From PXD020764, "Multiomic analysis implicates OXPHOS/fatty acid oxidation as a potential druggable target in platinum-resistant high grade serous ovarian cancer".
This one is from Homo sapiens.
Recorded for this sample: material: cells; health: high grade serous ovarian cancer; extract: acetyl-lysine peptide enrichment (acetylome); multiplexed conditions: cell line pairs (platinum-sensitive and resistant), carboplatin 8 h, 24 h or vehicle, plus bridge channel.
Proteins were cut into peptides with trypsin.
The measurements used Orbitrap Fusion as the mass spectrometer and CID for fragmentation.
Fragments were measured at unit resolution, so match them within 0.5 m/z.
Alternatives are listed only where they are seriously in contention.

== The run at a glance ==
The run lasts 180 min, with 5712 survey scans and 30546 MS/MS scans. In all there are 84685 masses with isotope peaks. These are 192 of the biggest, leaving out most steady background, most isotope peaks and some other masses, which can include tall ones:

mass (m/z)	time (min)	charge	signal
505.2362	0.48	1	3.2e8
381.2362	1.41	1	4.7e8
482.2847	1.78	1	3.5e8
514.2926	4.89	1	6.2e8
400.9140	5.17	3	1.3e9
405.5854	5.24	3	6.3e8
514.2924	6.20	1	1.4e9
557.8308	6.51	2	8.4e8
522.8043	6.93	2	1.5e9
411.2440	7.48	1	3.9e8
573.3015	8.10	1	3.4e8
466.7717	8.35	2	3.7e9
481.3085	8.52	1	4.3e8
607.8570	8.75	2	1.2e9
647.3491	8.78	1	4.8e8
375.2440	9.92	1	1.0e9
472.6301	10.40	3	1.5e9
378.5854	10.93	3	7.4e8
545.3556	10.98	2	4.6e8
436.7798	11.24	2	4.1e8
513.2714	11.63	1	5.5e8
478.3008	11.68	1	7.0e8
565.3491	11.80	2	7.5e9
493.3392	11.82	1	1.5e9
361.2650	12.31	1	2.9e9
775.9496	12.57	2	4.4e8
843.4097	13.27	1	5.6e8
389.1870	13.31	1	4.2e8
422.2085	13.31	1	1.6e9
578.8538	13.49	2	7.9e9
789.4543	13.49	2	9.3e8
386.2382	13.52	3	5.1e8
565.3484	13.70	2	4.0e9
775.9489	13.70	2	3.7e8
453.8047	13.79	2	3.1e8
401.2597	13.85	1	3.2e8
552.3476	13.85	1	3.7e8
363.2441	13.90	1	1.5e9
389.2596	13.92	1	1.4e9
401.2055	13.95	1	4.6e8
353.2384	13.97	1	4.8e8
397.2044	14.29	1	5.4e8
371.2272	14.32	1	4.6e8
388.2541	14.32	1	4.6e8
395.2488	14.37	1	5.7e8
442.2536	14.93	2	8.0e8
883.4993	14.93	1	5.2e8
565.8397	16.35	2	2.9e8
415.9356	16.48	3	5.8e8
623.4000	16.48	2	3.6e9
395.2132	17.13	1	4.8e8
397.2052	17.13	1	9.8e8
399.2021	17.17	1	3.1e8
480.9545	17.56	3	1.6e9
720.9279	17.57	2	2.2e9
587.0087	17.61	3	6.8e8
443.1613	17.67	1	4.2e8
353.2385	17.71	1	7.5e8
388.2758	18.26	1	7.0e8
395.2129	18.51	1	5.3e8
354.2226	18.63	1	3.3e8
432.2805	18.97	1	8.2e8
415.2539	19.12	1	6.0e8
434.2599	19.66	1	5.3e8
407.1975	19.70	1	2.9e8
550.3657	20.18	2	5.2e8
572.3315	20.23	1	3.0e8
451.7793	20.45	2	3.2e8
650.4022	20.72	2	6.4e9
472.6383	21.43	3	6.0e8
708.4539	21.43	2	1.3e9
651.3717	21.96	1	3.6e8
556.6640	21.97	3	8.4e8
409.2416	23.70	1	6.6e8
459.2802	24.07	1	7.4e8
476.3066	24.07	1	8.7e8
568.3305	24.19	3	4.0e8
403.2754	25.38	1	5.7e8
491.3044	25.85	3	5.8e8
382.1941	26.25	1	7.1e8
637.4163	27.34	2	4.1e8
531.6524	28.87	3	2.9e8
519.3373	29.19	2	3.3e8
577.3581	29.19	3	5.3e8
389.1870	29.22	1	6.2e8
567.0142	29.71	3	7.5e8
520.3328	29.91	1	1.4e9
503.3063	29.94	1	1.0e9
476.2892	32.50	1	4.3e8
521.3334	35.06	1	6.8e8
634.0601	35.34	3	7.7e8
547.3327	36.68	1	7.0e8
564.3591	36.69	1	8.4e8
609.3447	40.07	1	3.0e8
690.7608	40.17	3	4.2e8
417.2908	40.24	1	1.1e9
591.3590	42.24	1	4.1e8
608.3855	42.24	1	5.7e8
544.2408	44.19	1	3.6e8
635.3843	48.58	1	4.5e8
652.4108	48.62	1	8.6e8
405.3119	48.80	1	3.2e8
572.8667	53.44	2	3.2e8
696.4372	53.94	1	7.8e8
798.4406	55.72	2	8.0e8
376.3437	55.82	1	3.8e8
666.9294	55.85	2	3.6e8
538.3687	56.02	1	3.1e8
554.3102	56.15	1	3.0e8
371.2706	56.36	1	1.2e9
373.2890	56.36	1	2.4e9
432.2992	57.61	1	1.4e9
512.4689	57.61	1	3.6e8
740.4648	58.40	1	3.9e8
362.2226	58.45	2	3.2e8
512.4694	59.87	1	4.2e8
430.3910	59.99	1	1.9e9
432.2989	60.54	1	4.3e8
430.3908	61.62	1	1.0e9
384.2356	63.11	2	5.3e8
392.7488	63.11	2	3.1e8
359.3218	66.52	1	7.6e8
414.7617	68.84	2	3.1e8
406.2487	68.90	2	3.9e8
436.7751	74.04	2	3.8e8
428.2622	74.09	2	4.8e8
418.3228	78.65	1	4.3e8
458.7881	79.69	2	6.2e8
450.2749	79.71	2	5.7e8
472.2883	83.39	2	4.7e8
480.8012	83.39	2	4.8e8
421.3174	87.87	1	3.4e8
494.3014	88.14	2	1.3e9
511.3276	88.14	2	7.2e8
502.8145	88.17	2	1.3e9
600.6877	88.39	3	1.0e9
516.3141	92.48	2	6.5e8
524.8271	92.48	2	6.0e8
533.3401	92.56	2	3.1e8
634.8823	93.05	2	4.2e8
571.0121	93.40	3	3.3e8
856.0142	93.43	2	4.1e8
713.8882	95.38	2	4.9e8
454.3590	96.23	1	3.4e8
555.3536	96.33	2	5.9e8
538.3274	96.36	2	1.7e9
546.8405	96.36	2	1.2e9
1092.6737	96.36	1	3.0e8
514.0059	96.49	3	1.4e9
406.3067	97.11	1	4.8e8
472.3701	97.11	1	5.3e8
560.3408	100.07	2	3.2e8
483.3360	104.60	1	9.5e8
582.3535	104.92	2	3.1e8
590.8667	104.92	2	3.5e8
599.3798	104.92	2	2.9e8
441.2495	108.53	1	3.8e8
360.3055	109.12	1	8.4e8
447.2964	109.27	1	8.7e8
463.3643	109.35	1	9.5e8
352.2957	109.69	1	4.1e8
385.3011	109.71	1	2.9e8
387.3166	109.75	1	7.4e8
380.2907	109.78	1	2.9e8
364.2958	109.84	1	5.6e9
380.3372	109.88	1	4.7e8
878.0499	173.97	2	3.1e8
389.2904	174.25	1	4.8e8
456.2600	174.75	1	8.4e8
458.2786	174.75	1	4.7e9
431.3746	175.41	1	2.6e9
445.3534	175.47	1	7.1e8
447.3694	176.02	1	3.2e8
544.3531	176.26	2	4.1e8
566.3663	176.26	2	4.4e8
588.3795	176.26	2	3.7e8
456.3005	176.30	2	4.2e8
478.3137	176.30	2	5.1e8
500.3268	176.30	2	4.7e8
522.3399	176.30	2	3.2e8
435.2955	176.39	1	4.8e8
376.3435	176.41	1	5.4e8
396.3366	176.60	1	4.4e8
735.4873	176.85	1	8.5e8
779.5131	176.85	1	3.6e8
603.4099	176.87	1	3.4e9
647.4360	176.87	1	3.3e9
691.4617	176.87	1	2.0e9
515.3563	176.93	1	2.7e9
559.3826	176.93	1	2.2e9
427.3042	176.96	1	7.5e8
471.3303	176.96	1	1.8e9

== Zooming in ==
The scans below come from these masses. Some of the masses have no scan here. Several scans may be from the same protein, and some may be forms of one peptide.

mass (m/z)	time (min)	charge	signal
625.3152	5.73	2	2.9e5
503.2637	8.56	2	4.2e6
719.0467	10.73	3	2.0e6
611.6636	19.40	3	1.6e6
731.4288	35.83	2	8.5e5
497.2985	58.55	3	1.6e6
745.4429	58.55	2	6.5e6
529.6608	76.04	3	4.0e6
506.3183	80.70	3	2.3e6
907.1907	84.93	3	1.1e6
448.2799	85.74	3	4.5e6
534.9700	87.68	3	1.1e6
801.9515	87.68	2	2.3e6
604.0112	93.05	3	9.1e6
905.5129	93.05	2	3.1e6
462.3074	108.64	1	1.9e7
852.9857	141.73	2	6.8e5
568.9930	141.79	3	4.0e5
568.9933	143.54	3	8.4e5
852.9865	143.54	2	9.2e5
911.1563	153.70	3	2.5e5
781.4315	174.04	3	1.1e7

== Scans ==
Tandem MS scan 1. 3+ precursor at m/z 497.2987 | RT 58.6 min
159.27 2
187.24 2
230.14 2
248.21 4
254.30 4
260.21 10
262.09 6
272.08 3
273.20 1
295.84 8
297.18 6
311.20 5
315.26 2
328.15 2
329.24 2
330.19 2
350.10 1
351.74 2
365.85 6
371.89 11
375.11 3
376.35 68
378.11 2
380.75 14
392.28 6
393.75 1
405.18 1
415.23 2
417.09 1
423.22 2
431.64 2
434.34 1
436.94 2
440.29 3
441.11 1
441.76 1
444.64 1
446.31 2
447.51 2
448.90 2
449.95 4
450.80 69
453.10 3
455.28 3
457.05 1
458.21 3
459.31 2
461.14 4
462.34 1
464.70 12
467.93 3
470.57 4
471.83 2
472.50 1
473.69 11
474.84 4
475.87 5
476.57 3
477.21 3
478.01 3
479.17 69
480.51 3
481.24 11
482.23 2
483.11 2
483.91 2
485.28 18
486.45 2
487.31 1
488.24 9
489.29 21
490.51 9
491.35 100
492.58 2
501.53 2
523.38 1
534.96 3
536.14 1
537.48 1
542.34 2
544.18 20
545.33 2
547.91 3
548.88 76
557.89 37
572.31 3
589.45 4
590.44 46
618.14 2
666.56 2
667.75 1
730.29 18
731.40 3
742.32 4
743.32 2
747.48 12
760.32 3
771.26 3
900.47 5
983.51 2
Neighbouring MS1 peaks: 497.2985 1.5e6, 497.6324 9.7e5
Matched peaks: y3²⁺ (295.84), b4²⁺ (365.85), y4-H2O²⁺ (371.89), y1 (376.35), y4²⁺ (380.75), b5²⁺ (450.80), b2-H2O (455.28), y5-H2O²⁺ (464.70), y5²⁺ (473.69), y2 (489.29), prec-H2O³⁺ (491.35), b3 (544.18), b3 13C (545.33), b7-H2O²⁺ (548.88), b7²⁺ (557.89), y3 (590.44), b4 (730.29), b4 13C (731.40), b5 (900.47)
Putative peptide: [+229.1629]-DQAWK[+42.0106]TLK[+229.1629] (prob. 98%)
Protein: Transcriptional adapter 3 (TADA3, O75528)

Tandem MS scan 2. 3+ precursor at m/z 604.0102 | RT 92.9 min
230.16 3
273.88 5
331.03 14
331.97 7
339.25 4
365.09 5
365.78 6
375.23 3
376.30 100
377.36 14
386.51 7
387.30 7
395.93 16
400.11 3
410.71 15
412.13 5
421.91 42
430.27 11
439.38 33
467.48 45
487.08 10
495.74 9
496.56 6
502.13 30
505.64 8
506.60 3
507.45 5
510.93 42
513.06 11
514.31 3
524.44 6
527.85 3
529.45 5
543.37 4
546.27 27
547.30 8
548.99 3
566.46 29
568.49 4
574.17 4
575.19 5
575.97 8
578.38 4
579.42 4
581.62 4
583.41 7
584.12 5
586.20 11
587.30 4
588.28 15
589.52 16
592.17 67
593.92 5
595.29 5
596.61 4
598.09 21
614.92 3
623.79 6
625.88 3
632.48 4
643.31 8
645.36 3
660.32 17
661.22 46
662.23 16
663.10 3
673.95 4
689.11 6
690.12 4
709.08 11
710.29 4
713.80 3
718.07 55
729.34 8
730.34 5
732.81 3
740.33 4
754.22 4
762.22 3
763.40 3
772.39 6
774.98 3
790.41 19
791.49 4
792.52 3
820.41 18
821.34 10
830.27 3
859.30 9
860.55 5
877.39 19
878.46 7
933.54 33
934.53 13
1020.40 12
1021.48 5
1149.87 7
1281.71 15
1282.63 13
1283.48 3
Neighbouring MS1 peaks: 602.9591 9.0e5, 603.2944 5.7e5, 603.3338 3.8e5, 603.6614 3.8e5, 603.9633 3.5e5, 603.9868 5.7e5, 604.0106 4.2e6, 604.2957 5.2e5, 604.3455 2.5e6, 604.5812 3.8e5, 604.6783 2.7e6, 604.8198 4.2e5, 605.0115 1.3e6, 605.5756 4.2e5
Matched peaks: y1 (376.30), y1 13C (377.36), y4²⁺ (395.93), b2 (400.11), b5²⁺ (410.71), y5-H2O²⁺ (430.27), y5²⁺ (439.38), b6²⁺ (467.48), y6²⁺ (495.74), b7²⁺ (510.93), y2 (546.27), y2 13C (547.30), b8-H2O²⁺ (566.46), prec-H2O³⁺ (598.09), y3-H2O (643.31), b4 (660.32), y3 (661.22), y3 13C (662.23), b10²⁺ (718.07), y4-H2O (772.39), y4 (790.41), y4 13C (791.49), b5 (820.41), b5 13C (821.34), y5 (877.39), y5 13C (878.46), b6 (933.54), b6 13C (934.53), b7 (1020.40), b7 13C (1021.48)
Putative peptide: [+229.1629]-AVLFC[+57.0215]LSEDK[+42.0106]K[+229.1629] (prob. 99%)
Protein: Cofilin-1 (CFL1, P23528)

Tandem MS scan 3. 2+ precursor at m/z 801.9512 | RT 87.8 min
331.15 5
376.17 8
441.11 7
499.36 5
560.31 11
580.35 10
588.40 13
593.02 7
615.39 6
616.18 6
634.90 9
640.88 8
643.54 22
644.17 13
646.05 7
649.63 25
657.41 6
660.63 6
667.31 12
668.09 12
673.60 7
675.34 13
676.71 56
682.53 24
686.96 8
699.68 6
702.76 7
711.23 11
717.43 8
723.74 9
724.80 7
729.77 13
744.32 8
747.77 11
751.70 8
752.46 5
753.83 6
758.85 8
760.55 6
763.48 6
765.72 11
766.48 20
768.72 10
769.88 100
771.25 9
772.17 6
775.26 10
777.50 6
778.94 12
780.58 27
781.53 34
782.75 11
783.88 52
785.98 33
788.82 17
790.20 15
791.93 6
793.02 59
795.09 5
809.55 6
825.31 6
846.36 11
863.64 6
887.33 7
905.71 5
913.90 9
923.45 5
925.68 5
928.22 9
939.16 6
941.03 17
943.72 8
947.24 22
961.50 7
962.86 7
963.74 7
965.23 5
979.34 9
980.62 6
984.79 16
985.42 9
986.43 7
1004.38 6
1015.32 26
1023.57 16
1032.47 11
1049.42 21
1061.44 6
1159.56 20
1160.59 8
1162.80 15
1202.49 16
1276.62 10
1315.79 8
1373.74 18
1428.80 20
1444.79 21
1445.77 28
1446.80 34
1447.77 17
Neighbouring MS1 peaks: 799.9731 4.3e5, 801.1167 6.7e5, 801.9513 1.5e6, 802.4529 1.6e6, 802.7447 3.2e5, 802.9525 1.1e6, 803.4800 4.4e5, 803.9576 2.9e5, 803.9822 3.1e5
Matched peaks: b2 (441.11), a3 (560.31), b3 (588.40), b4-H2O (657.41), b4 (675.34), prec-H2O²⁺ (793.02), b6 (846.36), b7 (1032.47), y9 (1162.80), b8 (1202.49), y10 (1276.62), b9 (1315.79), b10 (1428.80)
Putative peptide: [+229.1629]-PNFSGNWK[+42.0106]IIR (prob. 90%)
Protein: Cellular retinoic acid-binding protein 2 (CRABP2, P29373)

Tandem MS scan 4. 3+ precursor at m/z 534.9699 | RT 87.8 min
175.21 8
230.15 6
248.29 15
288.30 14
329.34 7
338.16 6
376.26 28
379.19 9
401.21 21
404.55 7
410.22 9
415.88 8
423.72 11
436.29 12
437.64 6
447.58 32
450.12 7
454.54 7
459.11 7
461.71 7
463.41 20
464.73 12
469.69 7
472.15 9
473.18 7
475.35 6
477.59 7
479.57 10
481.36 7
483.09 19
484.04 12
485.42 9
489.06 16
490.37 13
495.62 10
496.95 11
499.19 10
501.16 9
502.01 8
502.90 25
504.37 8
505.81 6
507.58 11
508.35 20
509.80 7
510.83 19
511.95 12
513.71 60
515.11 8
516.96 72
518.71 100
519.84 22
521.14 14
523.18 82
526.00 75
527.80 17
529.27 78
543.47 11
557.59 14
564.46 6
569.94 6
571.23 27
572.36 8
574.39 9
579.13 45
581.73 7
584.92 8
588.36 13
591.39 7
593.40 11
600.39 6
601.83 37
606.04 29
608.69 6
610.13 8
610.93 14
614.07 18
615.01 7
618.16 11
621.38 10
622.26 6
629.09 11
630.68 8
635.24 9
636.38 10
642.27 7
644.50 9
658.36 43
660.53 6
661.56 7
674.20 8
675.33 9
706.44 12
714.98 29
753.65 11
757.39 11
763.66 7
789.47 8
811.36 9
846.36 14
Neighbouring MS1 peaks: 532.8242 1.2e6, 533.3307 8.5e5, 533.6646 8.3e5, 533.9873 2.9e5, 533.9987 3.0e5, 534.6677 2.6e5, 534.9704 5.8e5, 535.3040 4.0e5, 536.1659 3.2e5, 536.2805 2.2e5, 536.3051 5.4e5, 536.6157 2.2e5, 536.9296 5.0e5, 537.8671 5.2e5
Same neutral mass as scan 3, in a different charge state and at about the same time. The peaks in common include scan 3's b3, b4 and b6.
Matched peaks: y1 (175.21), y2 (288.30), y5²⁺ (379.19), y3 (401.21), b6²⁺ (423.72), y6²⁺ (436.29), y7²⁺ (464.73), b7²⁺ (516.96), prec-H2O³⁺ (529.27), y4 or b3-NH3 (571.23), y9²⁺ (581.73), b3 (588.36), b8²⁺ (601.83), b9²⁺ (658.36), b4 (675.33), b10²⁺ (714.98), y5 (757.39), b6 (846.36)
Putative peptide: [+229.1629]-PNFSGNWK[+42.0106]IIR (prob. 99%)
Protein: Cellular retinoic acid-binding protein 2 (CRABP2, P29373)

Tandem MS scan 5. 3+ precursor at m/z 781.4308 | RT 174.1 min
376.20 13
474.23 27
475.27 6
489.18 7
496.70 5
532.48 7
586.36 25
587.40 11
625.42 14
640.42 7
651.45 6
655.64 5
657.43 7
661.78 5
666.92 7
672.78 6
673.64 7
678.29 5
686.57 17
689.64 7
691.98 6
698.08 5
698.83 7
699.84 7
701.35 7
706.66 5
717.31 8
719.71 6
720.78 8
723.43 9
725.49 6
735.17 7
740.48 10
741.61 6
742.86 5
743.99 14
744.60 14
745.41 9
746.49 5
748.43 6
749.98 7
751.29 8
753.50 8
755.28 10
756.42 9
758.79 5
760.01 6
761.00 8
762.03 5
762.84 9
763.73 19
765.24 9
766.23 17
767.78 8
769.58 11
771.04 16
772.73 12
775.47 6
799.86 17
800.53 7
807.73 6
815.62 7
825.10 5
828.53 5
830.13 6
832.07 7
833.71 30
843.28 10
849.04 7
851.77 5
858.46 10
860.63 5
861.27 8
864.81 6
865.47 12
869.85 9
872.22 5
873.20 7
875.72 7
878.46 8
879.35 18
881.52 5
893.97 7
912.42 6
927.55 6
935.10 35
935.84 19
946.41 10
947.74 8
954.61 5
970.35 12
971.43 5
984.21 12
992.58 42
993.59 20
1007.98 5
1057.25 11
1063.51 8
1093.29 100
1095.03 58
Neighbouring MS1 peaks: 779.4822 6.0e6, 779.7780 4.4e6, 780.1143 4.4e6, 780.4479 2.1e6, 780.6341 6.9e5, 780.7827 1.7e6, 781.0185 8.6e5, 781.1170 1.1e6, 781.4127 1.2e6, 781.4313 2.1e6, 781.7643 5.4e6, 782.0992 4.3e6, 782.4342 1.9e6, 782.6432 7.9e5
Matched peaks: y1 (376.20), b2 (474.23), b2 13C (475.27), y3 (586.36), y9²⁺ (625.42), y4 (657.43), b4 (686.57), y5 (744.60), y5 13C (745.41), y11²⁺ (755.28), b11²⁺ (799.86), b12²⁺ (843.28), b13²⁺ (879.35), y14²⁺ (935.10), b6 (946.41), y7 (992.58), y7 13C (993.59), y8 (1063.51)
Putative peptide: [+229.1629]-EDLVFIFWAPESAPLK[+229.1629] with a sodium ion in place of a proton (+21.982 Da) (unlocalised) (prob. 90%)
Protein: Cofilin-1 (CFL1, P23528) (or a close relative)

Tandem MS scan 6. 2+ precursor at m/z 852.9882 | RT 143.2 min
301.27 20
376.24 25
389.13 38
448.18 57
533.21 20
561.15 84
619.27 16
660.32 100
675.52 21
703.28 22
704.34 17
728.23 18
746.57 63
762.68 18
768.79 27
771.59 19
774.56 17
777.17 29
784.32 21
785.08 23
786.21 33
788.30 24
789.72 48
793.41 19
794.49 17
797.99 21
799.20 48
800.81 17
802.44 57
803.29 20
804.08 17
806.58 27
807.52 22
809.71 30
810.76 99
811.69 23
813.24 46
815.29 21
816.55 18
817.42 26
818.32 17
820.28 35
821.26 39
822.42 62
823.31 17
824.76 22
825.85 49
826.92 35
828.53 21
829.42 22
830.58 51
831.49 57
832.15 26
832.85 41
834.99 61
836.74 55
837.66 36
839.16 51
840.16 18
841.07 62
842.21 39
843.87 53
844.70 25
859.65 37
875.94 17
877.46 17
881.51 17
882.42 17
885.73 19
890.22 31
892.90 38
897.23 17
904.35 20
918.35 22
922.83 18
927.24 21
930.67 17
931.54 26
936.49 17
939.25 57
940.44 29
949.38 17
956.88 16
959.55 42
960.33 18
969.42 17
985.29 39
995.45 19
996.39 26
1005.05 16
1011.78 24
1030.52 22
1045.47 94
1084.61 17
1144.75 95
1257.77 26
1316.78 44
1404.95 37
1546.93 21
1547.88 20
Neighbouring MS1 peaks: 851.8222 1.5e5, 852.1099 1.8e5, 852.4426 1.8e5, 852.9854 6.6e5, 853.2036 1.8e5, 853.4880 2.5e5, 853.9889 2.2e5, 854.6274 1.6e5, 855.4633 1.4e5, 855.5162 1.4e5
Matched peaks: b1 (301.27), y3 (389.13), b2 (448.18), a3 (533.21), y5 or b3 (561.15), b4 (660.32), y6 (675.52), y7 (746.57), b5-H2O (828.53), prec-H2O²⁺ (843.87), y8 (859.65), b6 (959.55), b7 (1030.52), y9 (1045.47), y10 or b8 (1144.75), y11 (1257.77), b10 (1316.78), y12 (1404.95)
Putative peptide: [+229.1629]-AFIVWLANGDTLR (prob. 99%)
Protein: Transducin beta-like protein 2 (TBL2, Q9Y4P3)

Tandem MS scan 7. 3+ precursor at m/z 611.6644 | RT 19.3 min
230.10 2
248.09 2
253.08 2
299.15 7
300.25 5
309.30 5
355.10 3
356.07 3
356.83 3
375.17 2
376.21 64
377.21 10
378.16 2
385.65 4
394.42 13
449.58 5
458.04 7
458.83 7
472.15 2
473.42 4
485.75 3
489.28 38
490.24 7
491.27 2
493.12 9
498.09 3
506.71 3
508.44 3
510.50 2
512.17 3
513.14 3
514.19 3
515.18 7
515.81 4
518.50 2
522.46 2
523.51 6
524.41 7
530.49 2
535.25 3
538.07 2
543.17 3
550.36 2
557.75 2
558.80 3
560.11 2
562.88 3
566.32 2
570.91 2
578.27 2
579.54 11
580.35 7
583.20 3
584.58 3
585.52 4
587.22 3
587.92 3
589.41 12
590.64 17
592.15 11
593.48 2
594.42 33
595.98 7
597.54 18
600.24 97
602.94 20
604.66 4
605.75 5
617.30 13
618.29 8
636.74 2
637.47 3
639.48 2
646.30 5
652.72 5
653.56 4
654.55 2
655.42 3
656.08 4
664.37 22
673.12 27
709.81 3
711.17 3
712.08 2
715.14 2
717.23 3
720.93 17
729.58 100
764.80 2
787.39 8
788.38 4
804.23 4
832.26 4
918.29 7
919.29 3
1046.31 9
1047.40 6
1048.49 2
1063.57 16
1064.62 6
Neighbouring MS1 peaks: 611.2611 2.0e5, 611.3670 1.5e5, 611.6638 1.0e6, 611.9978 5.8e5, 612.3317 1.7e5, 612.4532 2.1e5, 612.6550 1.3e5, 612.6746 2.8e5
Matched peaks: y1 (376.21), y1 13C (377.21), y4²⁺ (394.42), y2 (489.28), y2 13C (490.24), y3 (617.30), y9-H2O²⁺ or b9-NH3²⁺ (664.37), y9²⁺ or b9²⁺ (673.12), b4 (717.23), b10²⁺ (729.58), y4 (787.39), y4 13C (788.38), b5 (804.23), b6 (918.29), b6 13C (919.29), b7 (1046.31), b7 13C (1047.40)
Putative peptide: [+229.1629]-EEDNSNQK[+42.0106]QLK[+229.1629] (prob. 99%)
Protein: Glutamine and serine-rich protein 1 (QSER1, Q2KHR3)

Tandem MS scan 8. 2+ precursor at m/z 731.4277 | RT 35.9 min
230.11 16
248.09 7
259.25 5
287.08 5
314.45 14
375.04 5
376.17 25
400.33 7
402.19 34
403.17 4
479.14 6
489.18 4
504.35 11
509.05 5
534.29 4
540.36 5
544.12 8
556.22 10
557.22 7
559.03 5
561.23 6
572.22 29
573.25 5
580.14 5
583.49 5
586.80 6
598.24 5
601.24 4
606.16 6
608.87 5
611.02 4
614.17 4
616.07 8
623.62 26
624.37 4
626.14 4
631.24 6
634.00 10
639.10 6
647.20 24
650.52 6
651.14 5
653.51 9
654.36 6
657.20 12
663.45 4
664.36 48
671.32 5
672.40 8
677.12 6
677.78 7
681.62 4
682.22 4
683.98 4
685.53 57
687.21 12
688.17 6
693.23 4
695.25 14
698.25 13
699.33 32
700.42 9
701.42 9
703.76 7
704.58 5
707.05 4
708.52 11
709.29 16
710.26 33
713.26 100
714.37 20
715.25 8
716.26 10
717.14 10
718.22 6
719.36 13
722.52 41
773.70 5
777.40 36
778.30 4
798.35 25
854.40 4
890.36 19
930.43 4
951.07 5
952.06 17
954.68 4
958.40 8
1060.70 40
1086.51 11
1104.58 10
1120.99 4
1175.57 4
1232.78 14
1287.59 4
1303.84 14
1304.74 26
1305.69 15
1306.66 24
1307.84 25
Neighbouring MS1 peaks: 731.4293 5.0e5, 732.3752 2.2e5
Matched peaks: a1 (259.25), b1 (287.08), y1 (376.17), b2 (402.19), b2 13C (403.17), y2 (504.35), a3 or b7²⁺ (544.12), b3 (572.22), b3 13C (573.25), y3-NH3 (647.20), y3 (664.36), b4 (685.53), prec-H2O²⁺ (722.52), y4 (777.40), y4 13C (778.30), b5 (798.35), y5 (890.36), b6 (958.40), y6 (1060.70), b7 (1086.51), y7 (1175.57)
Putative peptide: [+229.1629]-GDK[+42.0106]IIC[+57.0215]QK[+229.1629] (prob. 99%)
Protein: AT-rich interactive domain-containing protein 2 (ARID2, Q68CP9)

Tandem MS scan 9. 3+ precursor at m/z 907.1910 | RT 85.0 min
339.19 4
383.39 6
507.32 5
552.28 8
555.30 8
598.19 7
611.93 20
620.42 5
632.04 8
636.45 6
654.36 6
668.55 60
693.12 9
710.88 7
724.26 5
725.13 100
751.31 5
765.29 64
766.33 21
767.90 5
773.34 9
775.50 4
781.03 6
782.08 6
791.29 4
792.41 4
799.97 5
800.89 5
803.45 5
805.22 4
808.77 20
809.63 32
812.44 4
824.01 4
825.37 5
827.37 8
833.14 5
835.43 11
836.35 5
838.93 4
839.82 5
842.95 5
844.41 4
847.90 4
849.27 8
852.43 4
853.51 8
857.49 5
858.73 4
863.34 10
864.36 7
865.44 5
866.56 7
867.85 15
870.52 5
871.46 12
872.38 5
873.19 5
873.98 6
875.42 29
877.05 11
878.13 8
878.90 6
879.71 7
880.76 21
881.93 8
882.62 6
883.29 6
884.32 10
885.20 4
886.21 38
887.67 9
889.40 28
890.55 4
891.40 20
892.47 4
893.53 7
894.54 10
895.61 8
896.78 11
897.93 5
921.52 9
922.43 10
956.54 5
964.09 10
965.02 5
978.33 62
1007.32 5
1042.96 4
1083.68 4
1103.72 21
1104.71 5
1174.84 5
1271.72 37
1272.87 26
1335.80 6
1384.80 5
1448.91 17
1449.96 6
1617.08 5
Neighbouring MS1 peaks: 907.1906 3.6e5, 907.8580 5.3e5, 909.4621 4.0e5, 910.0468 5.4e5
Matched peaks: y10²⁺ (552.28), b10²⁺ (611.93), y12²⁺ (636.45), y6 or b11²⁺ (668.55), y13²⁺ (693.12), b12²⁺ (725.13), y7 (765.29), y7 13C (766.33), b6 (825.37), b7 (882.62), y16²⁺ (891.40), b8-H2O or b16²⁺ (921.52), b8-NH3 (922.43), b17²⁺ (978.33), y10 (1103.72), y10 13C (1104.71), y11 (1174.84), y12 (1271.72), y12 13C (1272.87), b11 (1335.80), y13 (1384.80), b12 (1448.91), b12 13C (1449.96), b14 (1617.08)
Putative peptide: [+229.1629]-RGPSTPGGK[+42.0106]LILPAPQIPPPNNAR (prob. 99%)
Protein: AT-rich interactive domain-containing protein 2 (ARID2, Q68CP9)

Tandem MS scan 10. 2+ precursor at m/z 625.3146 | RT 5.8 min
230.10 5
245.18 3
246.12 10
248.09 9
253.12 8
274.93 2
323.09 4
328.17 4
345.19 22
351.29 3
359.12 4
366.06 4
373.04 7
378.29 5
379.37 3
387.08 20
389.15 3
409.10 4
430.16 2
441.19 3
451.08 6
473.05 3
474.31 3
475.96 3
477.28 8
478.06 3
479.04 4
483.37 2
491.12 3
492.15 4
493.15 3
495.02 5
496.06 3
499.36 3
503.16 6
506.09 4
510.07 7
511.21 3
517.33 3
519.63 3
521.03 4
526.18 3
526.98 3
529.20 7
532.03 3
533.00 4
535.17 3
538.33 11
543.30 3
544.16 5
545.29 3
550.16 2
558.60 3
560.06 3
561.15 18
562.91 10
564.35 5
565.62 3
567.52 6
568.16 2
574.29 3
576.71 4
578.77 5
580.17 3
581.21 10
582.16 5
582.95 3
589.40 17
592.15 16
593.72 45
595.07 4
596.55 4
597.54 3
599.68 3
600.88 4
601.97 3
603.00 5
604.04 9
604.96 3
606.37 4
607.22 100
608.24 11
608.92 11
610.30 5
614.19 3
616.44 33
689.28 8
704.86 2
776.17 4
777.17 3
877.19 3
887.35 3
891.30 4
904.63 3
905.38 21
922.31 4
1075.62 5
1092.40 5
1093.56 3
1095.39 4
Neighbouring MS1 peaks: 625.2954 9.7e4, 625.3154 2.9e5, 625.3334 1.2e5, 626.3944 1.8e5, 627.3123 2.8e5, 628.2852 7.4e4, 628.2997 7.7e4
Matched peaks: y2 (345.19), b1 (359.12), y3 (474.31), b7²⁺ (538.33), y4 (561.15), prec-H2O²⁺ (616.44), b4 (689.28), b6-H2O (887.35), y7 (891.30), b6 (905.38), b7 (1075.62)
Putative peptide: [+229.1629]-ENSESEK[+42.0106]R (prob. 99%)
Protein: Peptidyl-prolyl cis-trans isomerase G (PPIG, Q13427)

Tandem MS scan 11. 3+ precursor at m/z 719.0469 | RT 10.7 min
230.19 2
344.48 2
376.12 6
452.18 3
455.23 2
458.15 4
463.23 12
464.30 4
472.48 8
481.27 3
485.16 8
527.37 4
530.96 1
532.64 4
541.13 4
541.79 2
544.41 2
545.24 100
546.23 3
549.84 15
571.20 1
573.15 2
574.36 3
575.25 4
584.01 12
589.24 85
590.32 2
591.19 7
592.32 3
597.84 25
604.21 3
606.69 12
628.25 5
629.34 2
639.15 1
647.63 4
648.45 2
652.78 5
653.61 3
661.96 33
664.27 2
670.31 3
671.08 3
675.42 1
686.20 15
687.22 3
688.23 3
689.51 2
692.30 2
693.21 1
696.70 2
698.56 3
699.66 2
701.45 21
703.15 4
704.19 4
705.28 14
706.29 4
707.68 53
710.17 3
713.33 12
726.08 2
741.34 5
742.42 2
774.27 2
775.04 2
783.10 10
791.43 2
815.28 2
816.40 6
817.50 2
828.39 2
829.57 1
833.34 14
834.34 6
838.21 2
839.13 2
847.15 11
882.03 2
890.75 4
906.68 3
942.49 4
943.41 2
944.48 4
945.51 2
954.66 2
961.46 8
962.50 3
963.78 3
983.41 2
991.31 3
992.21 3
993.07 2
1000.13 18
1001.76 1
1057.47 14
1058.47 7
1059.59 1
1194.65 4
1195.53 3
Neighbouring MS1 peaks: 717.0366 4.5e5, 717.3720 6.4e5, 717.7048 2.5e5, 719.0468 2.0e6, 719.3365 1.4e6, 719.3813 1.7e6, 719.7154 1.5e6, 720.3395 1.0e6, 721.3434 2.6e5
Matched peaks: y1 (376.12), b3 (458.15), y2 (463.23), y2 13C (464.30), y7²⁺ (549.84), b9-H2O²⁺ or b9-NH3²⁺ (589.24), y3 (591.19), y3 13C (592.32), b9²⁺ (597.84), b4 (628.25), b4 13C (629.34), b10²⁺ (661.96), y4 (705.28), y4 13C (706.29), y10²⁺ (707.68), b5 (741.34), b5 13C (742.42), b12²⁺ (783.10), y5-NH3 (816.40), y5-NH3 13C (817.50), b6 (828.39), b6 13C (829.57), y5 (833.34), y5 13C (834.34), b13²⁺ (847.15), b7 (942.49), y6 (961.46), y6 13C (962.50), b8 (1057.47), b8 13C (1058.47), b9 (1194.65)
Putative peptide: [+229.1629]-NGGK[+42.0106]LSNDHQQNQSK[+229.1629] (prob. 99%)
Protein: Histone-lysine N-methyltransferase KMT5B (KMT5B, Q4FZB7)

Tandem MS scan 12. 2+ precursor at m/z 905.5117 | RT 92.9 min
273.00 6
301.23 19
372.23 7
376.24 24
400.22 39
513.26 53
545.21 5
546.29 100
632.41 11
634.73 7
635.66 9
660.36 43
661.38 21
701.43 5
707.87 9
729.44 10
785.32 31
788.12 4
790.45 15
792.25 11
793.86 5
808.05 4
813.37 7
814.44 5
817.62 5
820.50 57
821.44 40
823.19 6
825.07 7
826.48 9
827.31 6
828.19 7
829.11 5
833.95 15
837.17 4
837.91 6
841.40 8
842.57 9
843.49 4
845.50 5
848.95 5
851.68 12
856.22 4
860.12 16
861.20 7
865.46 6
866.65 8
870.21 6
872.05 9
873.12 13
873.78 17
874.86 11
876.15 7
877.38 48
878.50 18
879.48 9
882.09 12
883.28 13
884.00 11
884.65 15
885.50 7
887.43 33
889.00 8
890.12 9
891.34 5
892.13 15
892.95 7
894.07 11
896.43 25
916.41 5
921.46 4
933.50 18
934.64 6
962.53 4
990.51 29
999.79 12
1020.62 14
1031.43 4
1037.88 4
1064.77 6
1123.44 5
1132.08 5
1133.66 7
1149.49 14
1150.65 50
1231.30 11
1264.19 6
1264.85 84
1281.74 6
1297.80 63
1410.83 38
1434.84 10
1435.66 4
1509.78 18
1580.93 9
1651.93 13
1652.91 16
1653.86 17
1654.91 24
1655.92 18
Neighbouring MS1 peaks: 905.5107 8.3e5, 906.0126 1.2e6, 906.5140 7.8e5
Same neutral mass as scan 2, in a different charge state and at about the same time. The peaks in common include scan 2's b4, b5, b6, b7, y1, y2, y4 and y5.
Matched peaks: b1 (301.23), a2 (372.23), y1 (376.24), b2 (400.22), b3 (513.26), y2 (546.29), a4 (632.41), b4 (660.36), y4 (790.45), b5 (820.50), y5 (877.38), y5 13C (878.50), prec-H2O²⁺ (896.43), b6 (933.50), b6 13C (934.64), y6 (990.51), b7 (1020.62), y7-NH3 (1133.66), b8 (1149.49), y7 (1150.65), b9 (1264.85), y8 (1297.80), y9 (1410.83), b10 (1434.84), b10 13C (1435.66), y10 (1509.78)
Putative peptide: [+229.1629]-AVLFC[+57.0215]LSEDK[+42.0106]K[+229.1629] (prob. 99%)
Protein: Cofilin-1 (CFL1, P23528)

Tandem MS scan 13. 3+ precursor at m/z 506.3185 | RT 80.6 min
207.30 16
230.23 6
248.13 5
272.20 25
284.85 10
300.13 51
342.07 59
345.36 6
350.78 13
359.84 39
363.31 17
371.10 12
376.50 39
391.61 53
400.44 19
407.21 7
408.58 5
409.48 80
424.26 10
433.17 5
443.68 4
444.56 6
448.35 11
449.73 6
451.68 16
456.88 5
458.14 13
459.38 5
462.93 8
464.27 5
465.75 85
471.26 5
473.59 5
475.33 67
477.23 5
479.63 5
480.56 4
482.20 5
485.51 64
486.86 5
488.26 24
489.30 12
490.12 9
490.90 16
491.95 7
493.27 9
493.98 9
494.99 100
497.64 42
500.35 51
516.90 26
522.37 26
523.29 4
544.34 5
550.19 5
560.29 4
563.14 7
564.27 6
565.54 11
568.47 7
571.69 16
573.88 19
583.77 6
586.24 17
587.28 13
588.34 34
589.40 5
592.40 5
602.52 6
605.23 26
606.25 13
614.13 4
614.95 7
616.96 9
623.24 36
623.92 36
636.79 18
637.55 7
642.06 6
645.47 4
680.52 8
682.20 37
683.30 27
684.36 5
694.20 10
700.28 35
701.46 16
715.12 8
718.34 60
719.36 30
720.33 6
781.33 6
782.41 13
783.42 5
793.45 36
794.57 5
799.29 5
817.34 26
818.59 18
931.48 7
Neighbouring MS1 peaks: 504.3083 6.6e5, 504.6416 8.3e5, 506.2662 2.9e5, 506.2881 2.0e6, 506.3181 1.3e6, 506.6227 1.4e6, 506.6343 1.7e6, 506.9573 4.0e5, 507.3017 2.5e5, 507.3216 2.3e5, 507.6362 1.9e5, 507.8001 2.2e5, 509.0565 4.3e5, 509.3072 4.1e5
Matched peaks: y6²⁺ (350.78), b2²⁺ (359.84), y7²⁺ (400.44), b3²⁺ (409.48), y4 (458.14), y8²⁺ (465.75), prec-H2O³⁺ (500.35), y5 (586.24), y6 (700.28), y6 13C (701.46), b2 (718.34), b2 13C (719.36), b3 (817.34), b4 (931.48)
Putative peptide: [+229.1629]-K[+229.1629]MVNQLAVR (prob. 95%)
Protein: Transmembrane protein 17 (TMEM17, Q86X19)

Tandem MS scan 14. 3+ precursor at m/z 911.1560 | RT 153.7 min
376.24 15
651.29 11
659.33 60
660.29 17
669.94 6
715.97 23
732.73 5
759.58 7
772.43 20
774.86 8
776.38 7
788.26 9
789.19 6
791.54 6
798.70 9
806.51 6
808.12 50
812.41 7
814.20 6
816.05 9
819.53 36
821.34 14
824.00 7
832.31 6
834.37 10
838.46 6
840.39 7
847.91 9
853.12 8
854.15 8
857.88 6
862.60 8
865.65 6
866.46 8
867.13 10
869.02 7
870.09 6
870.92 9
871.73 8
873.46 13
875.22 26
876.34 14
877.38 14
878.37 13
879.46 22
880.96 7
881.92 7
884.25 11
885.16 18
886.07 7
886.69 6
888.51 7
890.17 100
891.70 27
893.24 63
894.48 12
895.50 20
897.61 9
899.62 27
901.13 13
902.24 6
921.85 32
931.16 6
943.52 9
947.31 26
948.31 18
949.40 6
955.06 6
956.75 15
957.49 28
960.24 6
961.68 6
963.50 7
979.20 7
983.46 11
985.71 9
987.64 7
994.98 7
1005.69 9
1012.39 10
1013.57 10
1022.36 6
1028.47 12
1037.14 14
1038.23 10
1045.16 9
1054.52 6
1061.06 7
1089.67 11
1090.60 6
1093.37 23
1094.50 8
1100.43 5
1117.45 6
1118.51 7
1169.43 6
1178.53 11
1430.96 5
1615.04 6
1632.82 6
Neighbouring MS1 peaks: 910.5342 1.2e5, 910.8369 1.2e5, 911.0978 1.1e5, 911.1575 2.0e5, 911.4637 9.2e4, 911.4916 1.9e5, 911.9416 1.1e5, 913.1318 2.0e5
Matched peaks: y1 (376.24), b10²⁺ or y9²⁺ (651.29), y3 (659.33), y3 13C (660.29), y10²⁺ or b11²⁺ (715.97), b12²⁺ (772.43), b13²⁺ (808.12), y4 (819.53), y5-NH3 (873.46), y13²⁺ (886.69), y5 (890.17), b14²⁺ (893.24), b15²⁺ (921.85), y6 (947.31), y6 13C (948.31), b16²⁺ (957.49), b7 (960.24), b17²⁺ (1037.14), b8 (1089.67), b8 13C (1090.60), y7 (1117.45), b19²⁺ or y19²⁺ (1178.53)
Putative peptide: [+229.1629]-FQVDPSGEIVELAK[+42.0106]GAC[+57.0215]PWK[+229.1629] (prob. 98%)
Protein: MYG1 exonuclease (MYG1, Q9HB07)

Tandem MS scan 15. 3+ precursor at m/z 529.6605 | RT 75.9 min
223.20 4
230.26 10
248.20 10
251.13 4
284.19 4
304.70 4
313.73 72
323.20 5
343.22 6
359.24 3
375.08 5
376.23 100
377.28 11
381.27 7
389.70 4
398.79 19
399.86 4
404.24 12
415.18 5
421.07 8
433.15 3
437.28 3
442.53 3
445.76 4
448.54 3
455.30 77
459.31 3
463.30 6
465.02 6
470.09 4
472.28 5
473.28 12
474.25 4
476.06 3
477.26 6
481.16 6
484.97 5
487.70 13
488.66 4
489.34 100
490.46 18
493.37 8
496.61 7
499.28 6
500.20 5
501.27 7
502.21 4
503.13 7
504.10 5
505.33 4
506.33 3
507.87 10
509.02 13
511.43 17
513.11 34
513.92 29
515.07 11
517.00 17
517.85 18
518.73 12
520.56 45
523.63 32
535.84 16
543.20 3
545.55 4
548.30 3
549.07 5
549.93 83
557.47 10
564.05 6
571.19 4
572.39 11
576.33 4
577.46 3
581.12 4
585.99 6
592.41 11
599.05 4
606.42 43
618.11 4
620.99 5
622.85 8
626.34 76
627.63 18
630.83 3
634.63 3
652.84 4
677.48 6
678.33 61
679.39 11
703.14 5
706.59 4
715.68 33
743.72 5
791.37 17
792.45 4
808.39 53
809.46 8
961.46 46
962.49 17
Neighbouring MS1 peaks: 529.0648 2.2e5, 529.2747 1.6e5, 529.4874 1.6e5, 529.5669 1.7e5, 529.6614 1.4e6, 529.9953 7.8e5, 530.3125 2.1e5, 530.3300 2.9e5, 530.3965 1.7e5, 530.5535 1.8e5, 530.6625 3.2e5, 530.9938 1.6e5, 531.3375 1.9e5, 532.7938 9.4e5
Matched peaks: y3²⁺ (313.73), b1 (343.22), y1-NH3 (359.24), y1 (376.23), y1 13C (377.28), y4²⁺ (398.79), y5²⁺ (455.30), y2 (489.34), y2 13C (490.46), y6²⁺ (513.11), prec-H2O³⁺ (523.63), b7²⁺ (549.93), b8²⁺ (606.42), y8²⁺ (622.85), y3 (626.34), b4 (678.33), b4 13C (679.39), b5 (791.37), b5 13C (792.45), b6 (961.46), b6 13C (962.49)
Putative peptide: [+229.1629]-LYGDLK[+42.0106]HLK[+229.1629] (prob. 99%)
Protein: Succinate dehydrogenase [ubiquinone] flavoprotein subunit, mitochondrial (SDHA, P31040)

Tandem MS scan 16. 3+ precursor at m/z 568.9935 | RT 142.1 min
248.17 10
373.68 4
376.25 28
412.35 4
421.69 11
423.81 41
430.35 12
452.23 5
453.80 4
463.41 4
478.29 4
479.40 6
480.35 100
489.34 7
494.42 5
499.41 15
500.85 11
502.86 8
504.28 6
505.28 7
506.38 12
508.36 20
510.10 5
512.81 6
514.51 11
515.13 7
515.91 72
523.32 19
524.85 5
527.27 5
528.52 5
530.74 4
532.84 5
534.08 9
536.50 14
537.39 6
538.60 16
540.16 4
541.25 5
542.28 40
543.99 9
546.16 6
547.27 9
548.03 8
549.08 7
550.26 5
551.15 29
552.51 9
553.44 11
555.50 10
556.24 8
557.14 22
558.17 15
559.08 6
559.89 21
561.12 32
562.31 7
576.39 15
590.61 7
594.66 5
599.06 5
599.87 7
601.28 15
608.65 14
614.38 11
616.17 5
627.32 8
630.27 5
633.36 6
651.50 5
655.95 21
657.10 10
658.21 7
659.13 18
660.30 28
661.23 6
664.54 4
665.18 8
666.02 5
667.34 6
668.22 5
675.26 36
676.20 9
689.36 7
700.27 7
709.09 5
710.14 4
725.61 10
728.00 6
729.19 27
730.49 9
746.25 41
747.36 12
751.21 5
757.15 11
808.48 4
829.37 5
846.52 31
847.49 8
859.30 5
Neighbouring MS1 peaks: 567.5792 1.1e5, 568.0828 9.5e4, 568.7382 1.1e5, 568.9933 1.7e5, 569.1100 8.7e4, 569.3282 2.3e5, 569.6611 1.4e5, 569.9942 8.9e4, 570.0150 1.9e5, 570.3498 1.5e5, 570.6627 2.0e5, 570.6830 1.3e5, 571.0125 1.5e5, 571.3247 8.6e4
The same neutral mass as scan 6, in a different charge state. The peaks in common include that scan's b4, y6, y7 and y8.
Matched peaks: b5²⁺ (423.81), y8²⁺ (430.35), b6²⁺ (480.35), b7²⁺ (515.91), y9²⁺ (523.32), y5 (561.12), y5 13C (562.31), b9²⁺ (601.28), b4 (660.30), b4 13C (661.23), y6 (675.26), y6 13C (676.20), y7 (746.25), y7 13C (747.36), b5 (846.52), b5 13C (847.49), y8 (859.30)
Putative peptide: [+229.1629]-AFIVWLANGDTLR (prob. 99%)
Protein: Transducin beta-like protein 2 (TBL2, Q9Y4P3)

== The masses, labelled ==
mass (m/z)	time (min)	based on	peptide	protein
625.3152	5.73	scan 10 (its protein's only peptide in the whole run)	[+229.1629]-ENSESEK[+42.0106]R	PPIG (rests on one peptide)
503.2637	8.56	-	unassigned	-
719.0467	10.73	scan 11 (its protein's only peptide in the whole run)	[+229.1629]-NGGK[+42.0106]LSNDHQQNQSK[+229.1629]	KMT5B (rests on one peptide)
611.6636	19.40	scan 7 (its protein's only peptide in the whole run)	[+229.1629]-EEDNSNQK[+42.0106]QLK[+229.1629]	QSER1 (rests on one peptide)
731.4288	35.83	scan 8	[+229.1629]-GDK[+42.0106]IIC[+57.0215]QK[+229.1629]	ARID2
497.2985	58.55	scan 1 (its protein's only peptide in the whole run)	[+229.1629]-DQAWK[+42.0106]TLK[+229.1629]	TADA3 (rests on one peptide)
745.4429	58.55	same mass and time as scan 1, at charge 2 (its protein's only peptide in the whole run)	[+229.1629]-DQAWK[+42.0106]TLK[+229.1629]	TADA3 (rests on one peptide)
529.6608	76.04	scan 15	[+229.1629]-LYGDLK[+42.0106]HLK[+229.1629]	SDHA
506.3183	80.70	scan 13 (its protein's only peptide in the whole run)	[+229.1629]-K[+229.1629]MVNQLAVR	TMEM17 (rests on one peptide)
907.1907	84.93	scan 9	[+229.1629]-RGPSTPGGK[+42.0106]LILPAPQIPPPNNAR	ARID2
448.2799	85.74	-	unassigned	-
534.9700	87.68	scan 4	[+229.1629]-PNFSGNWK[+42.0106]IIR	CRABP2
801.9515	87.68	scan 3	[+229.1629]-PNFSGNWK[+42.0106]IIR	CRABP2
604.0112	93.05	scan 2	[+229.1629]-AVLFC[+57.0215]LSEDK[+42.0106]K[+229.1629]	CFL1
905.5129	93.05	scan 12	[+229.1629]-AVLFC[+57.0215]LSEDK[+42.0106]K[+229.1629]	CFL1
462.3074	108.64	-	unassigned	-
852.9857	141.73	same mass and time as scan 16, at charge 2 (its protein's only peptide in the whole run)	[+229.1629]-AFIVWLANGDTLR	TBL2 (rests on one peptide)
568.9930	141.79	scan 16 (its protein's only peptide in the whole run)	[+229.1629]-AFIVWLANGDTLR	TBL2 (rests on one peptide)
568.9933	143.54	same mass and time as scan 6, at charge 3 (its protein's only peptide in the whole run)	[+229.1629]-AFIVWLANGDTLR	TBL2 (rests on one peptide)
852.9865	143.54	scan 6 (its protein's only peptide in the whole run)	[+229.1629]-AFIVWLANGDTLR	TBL2 (rests on one peptide)
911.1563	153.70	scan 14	[+229.1629]-FQVDPSGEIVELAK[+42.0106]GAC[+57.0215]PWK[+229.1629]	MYG1
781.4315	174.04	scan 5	[+229.1629]-EDLVFIFWAPESAPLK[+229.1629] with a sodium ion in place of a proton (+21.982 Da) (unlocalised)	CFL1 (or a close relative)

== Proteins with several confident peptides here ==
- Scans 2, 5 and 12: 2 peptides of Cofilin-1 (CFL1, P23528). These scans cover residues 35-45 and 97-112 of its 166 residues. 1 of the peptides could also come from a close relative.
- Scans 8 and 9: 2 peptides of AT-rich interactive domain-containing protein 2 (ARID2, Q68CP9). These scans cover residues 1068-1091 and 1239-1246 of its 1835 residues.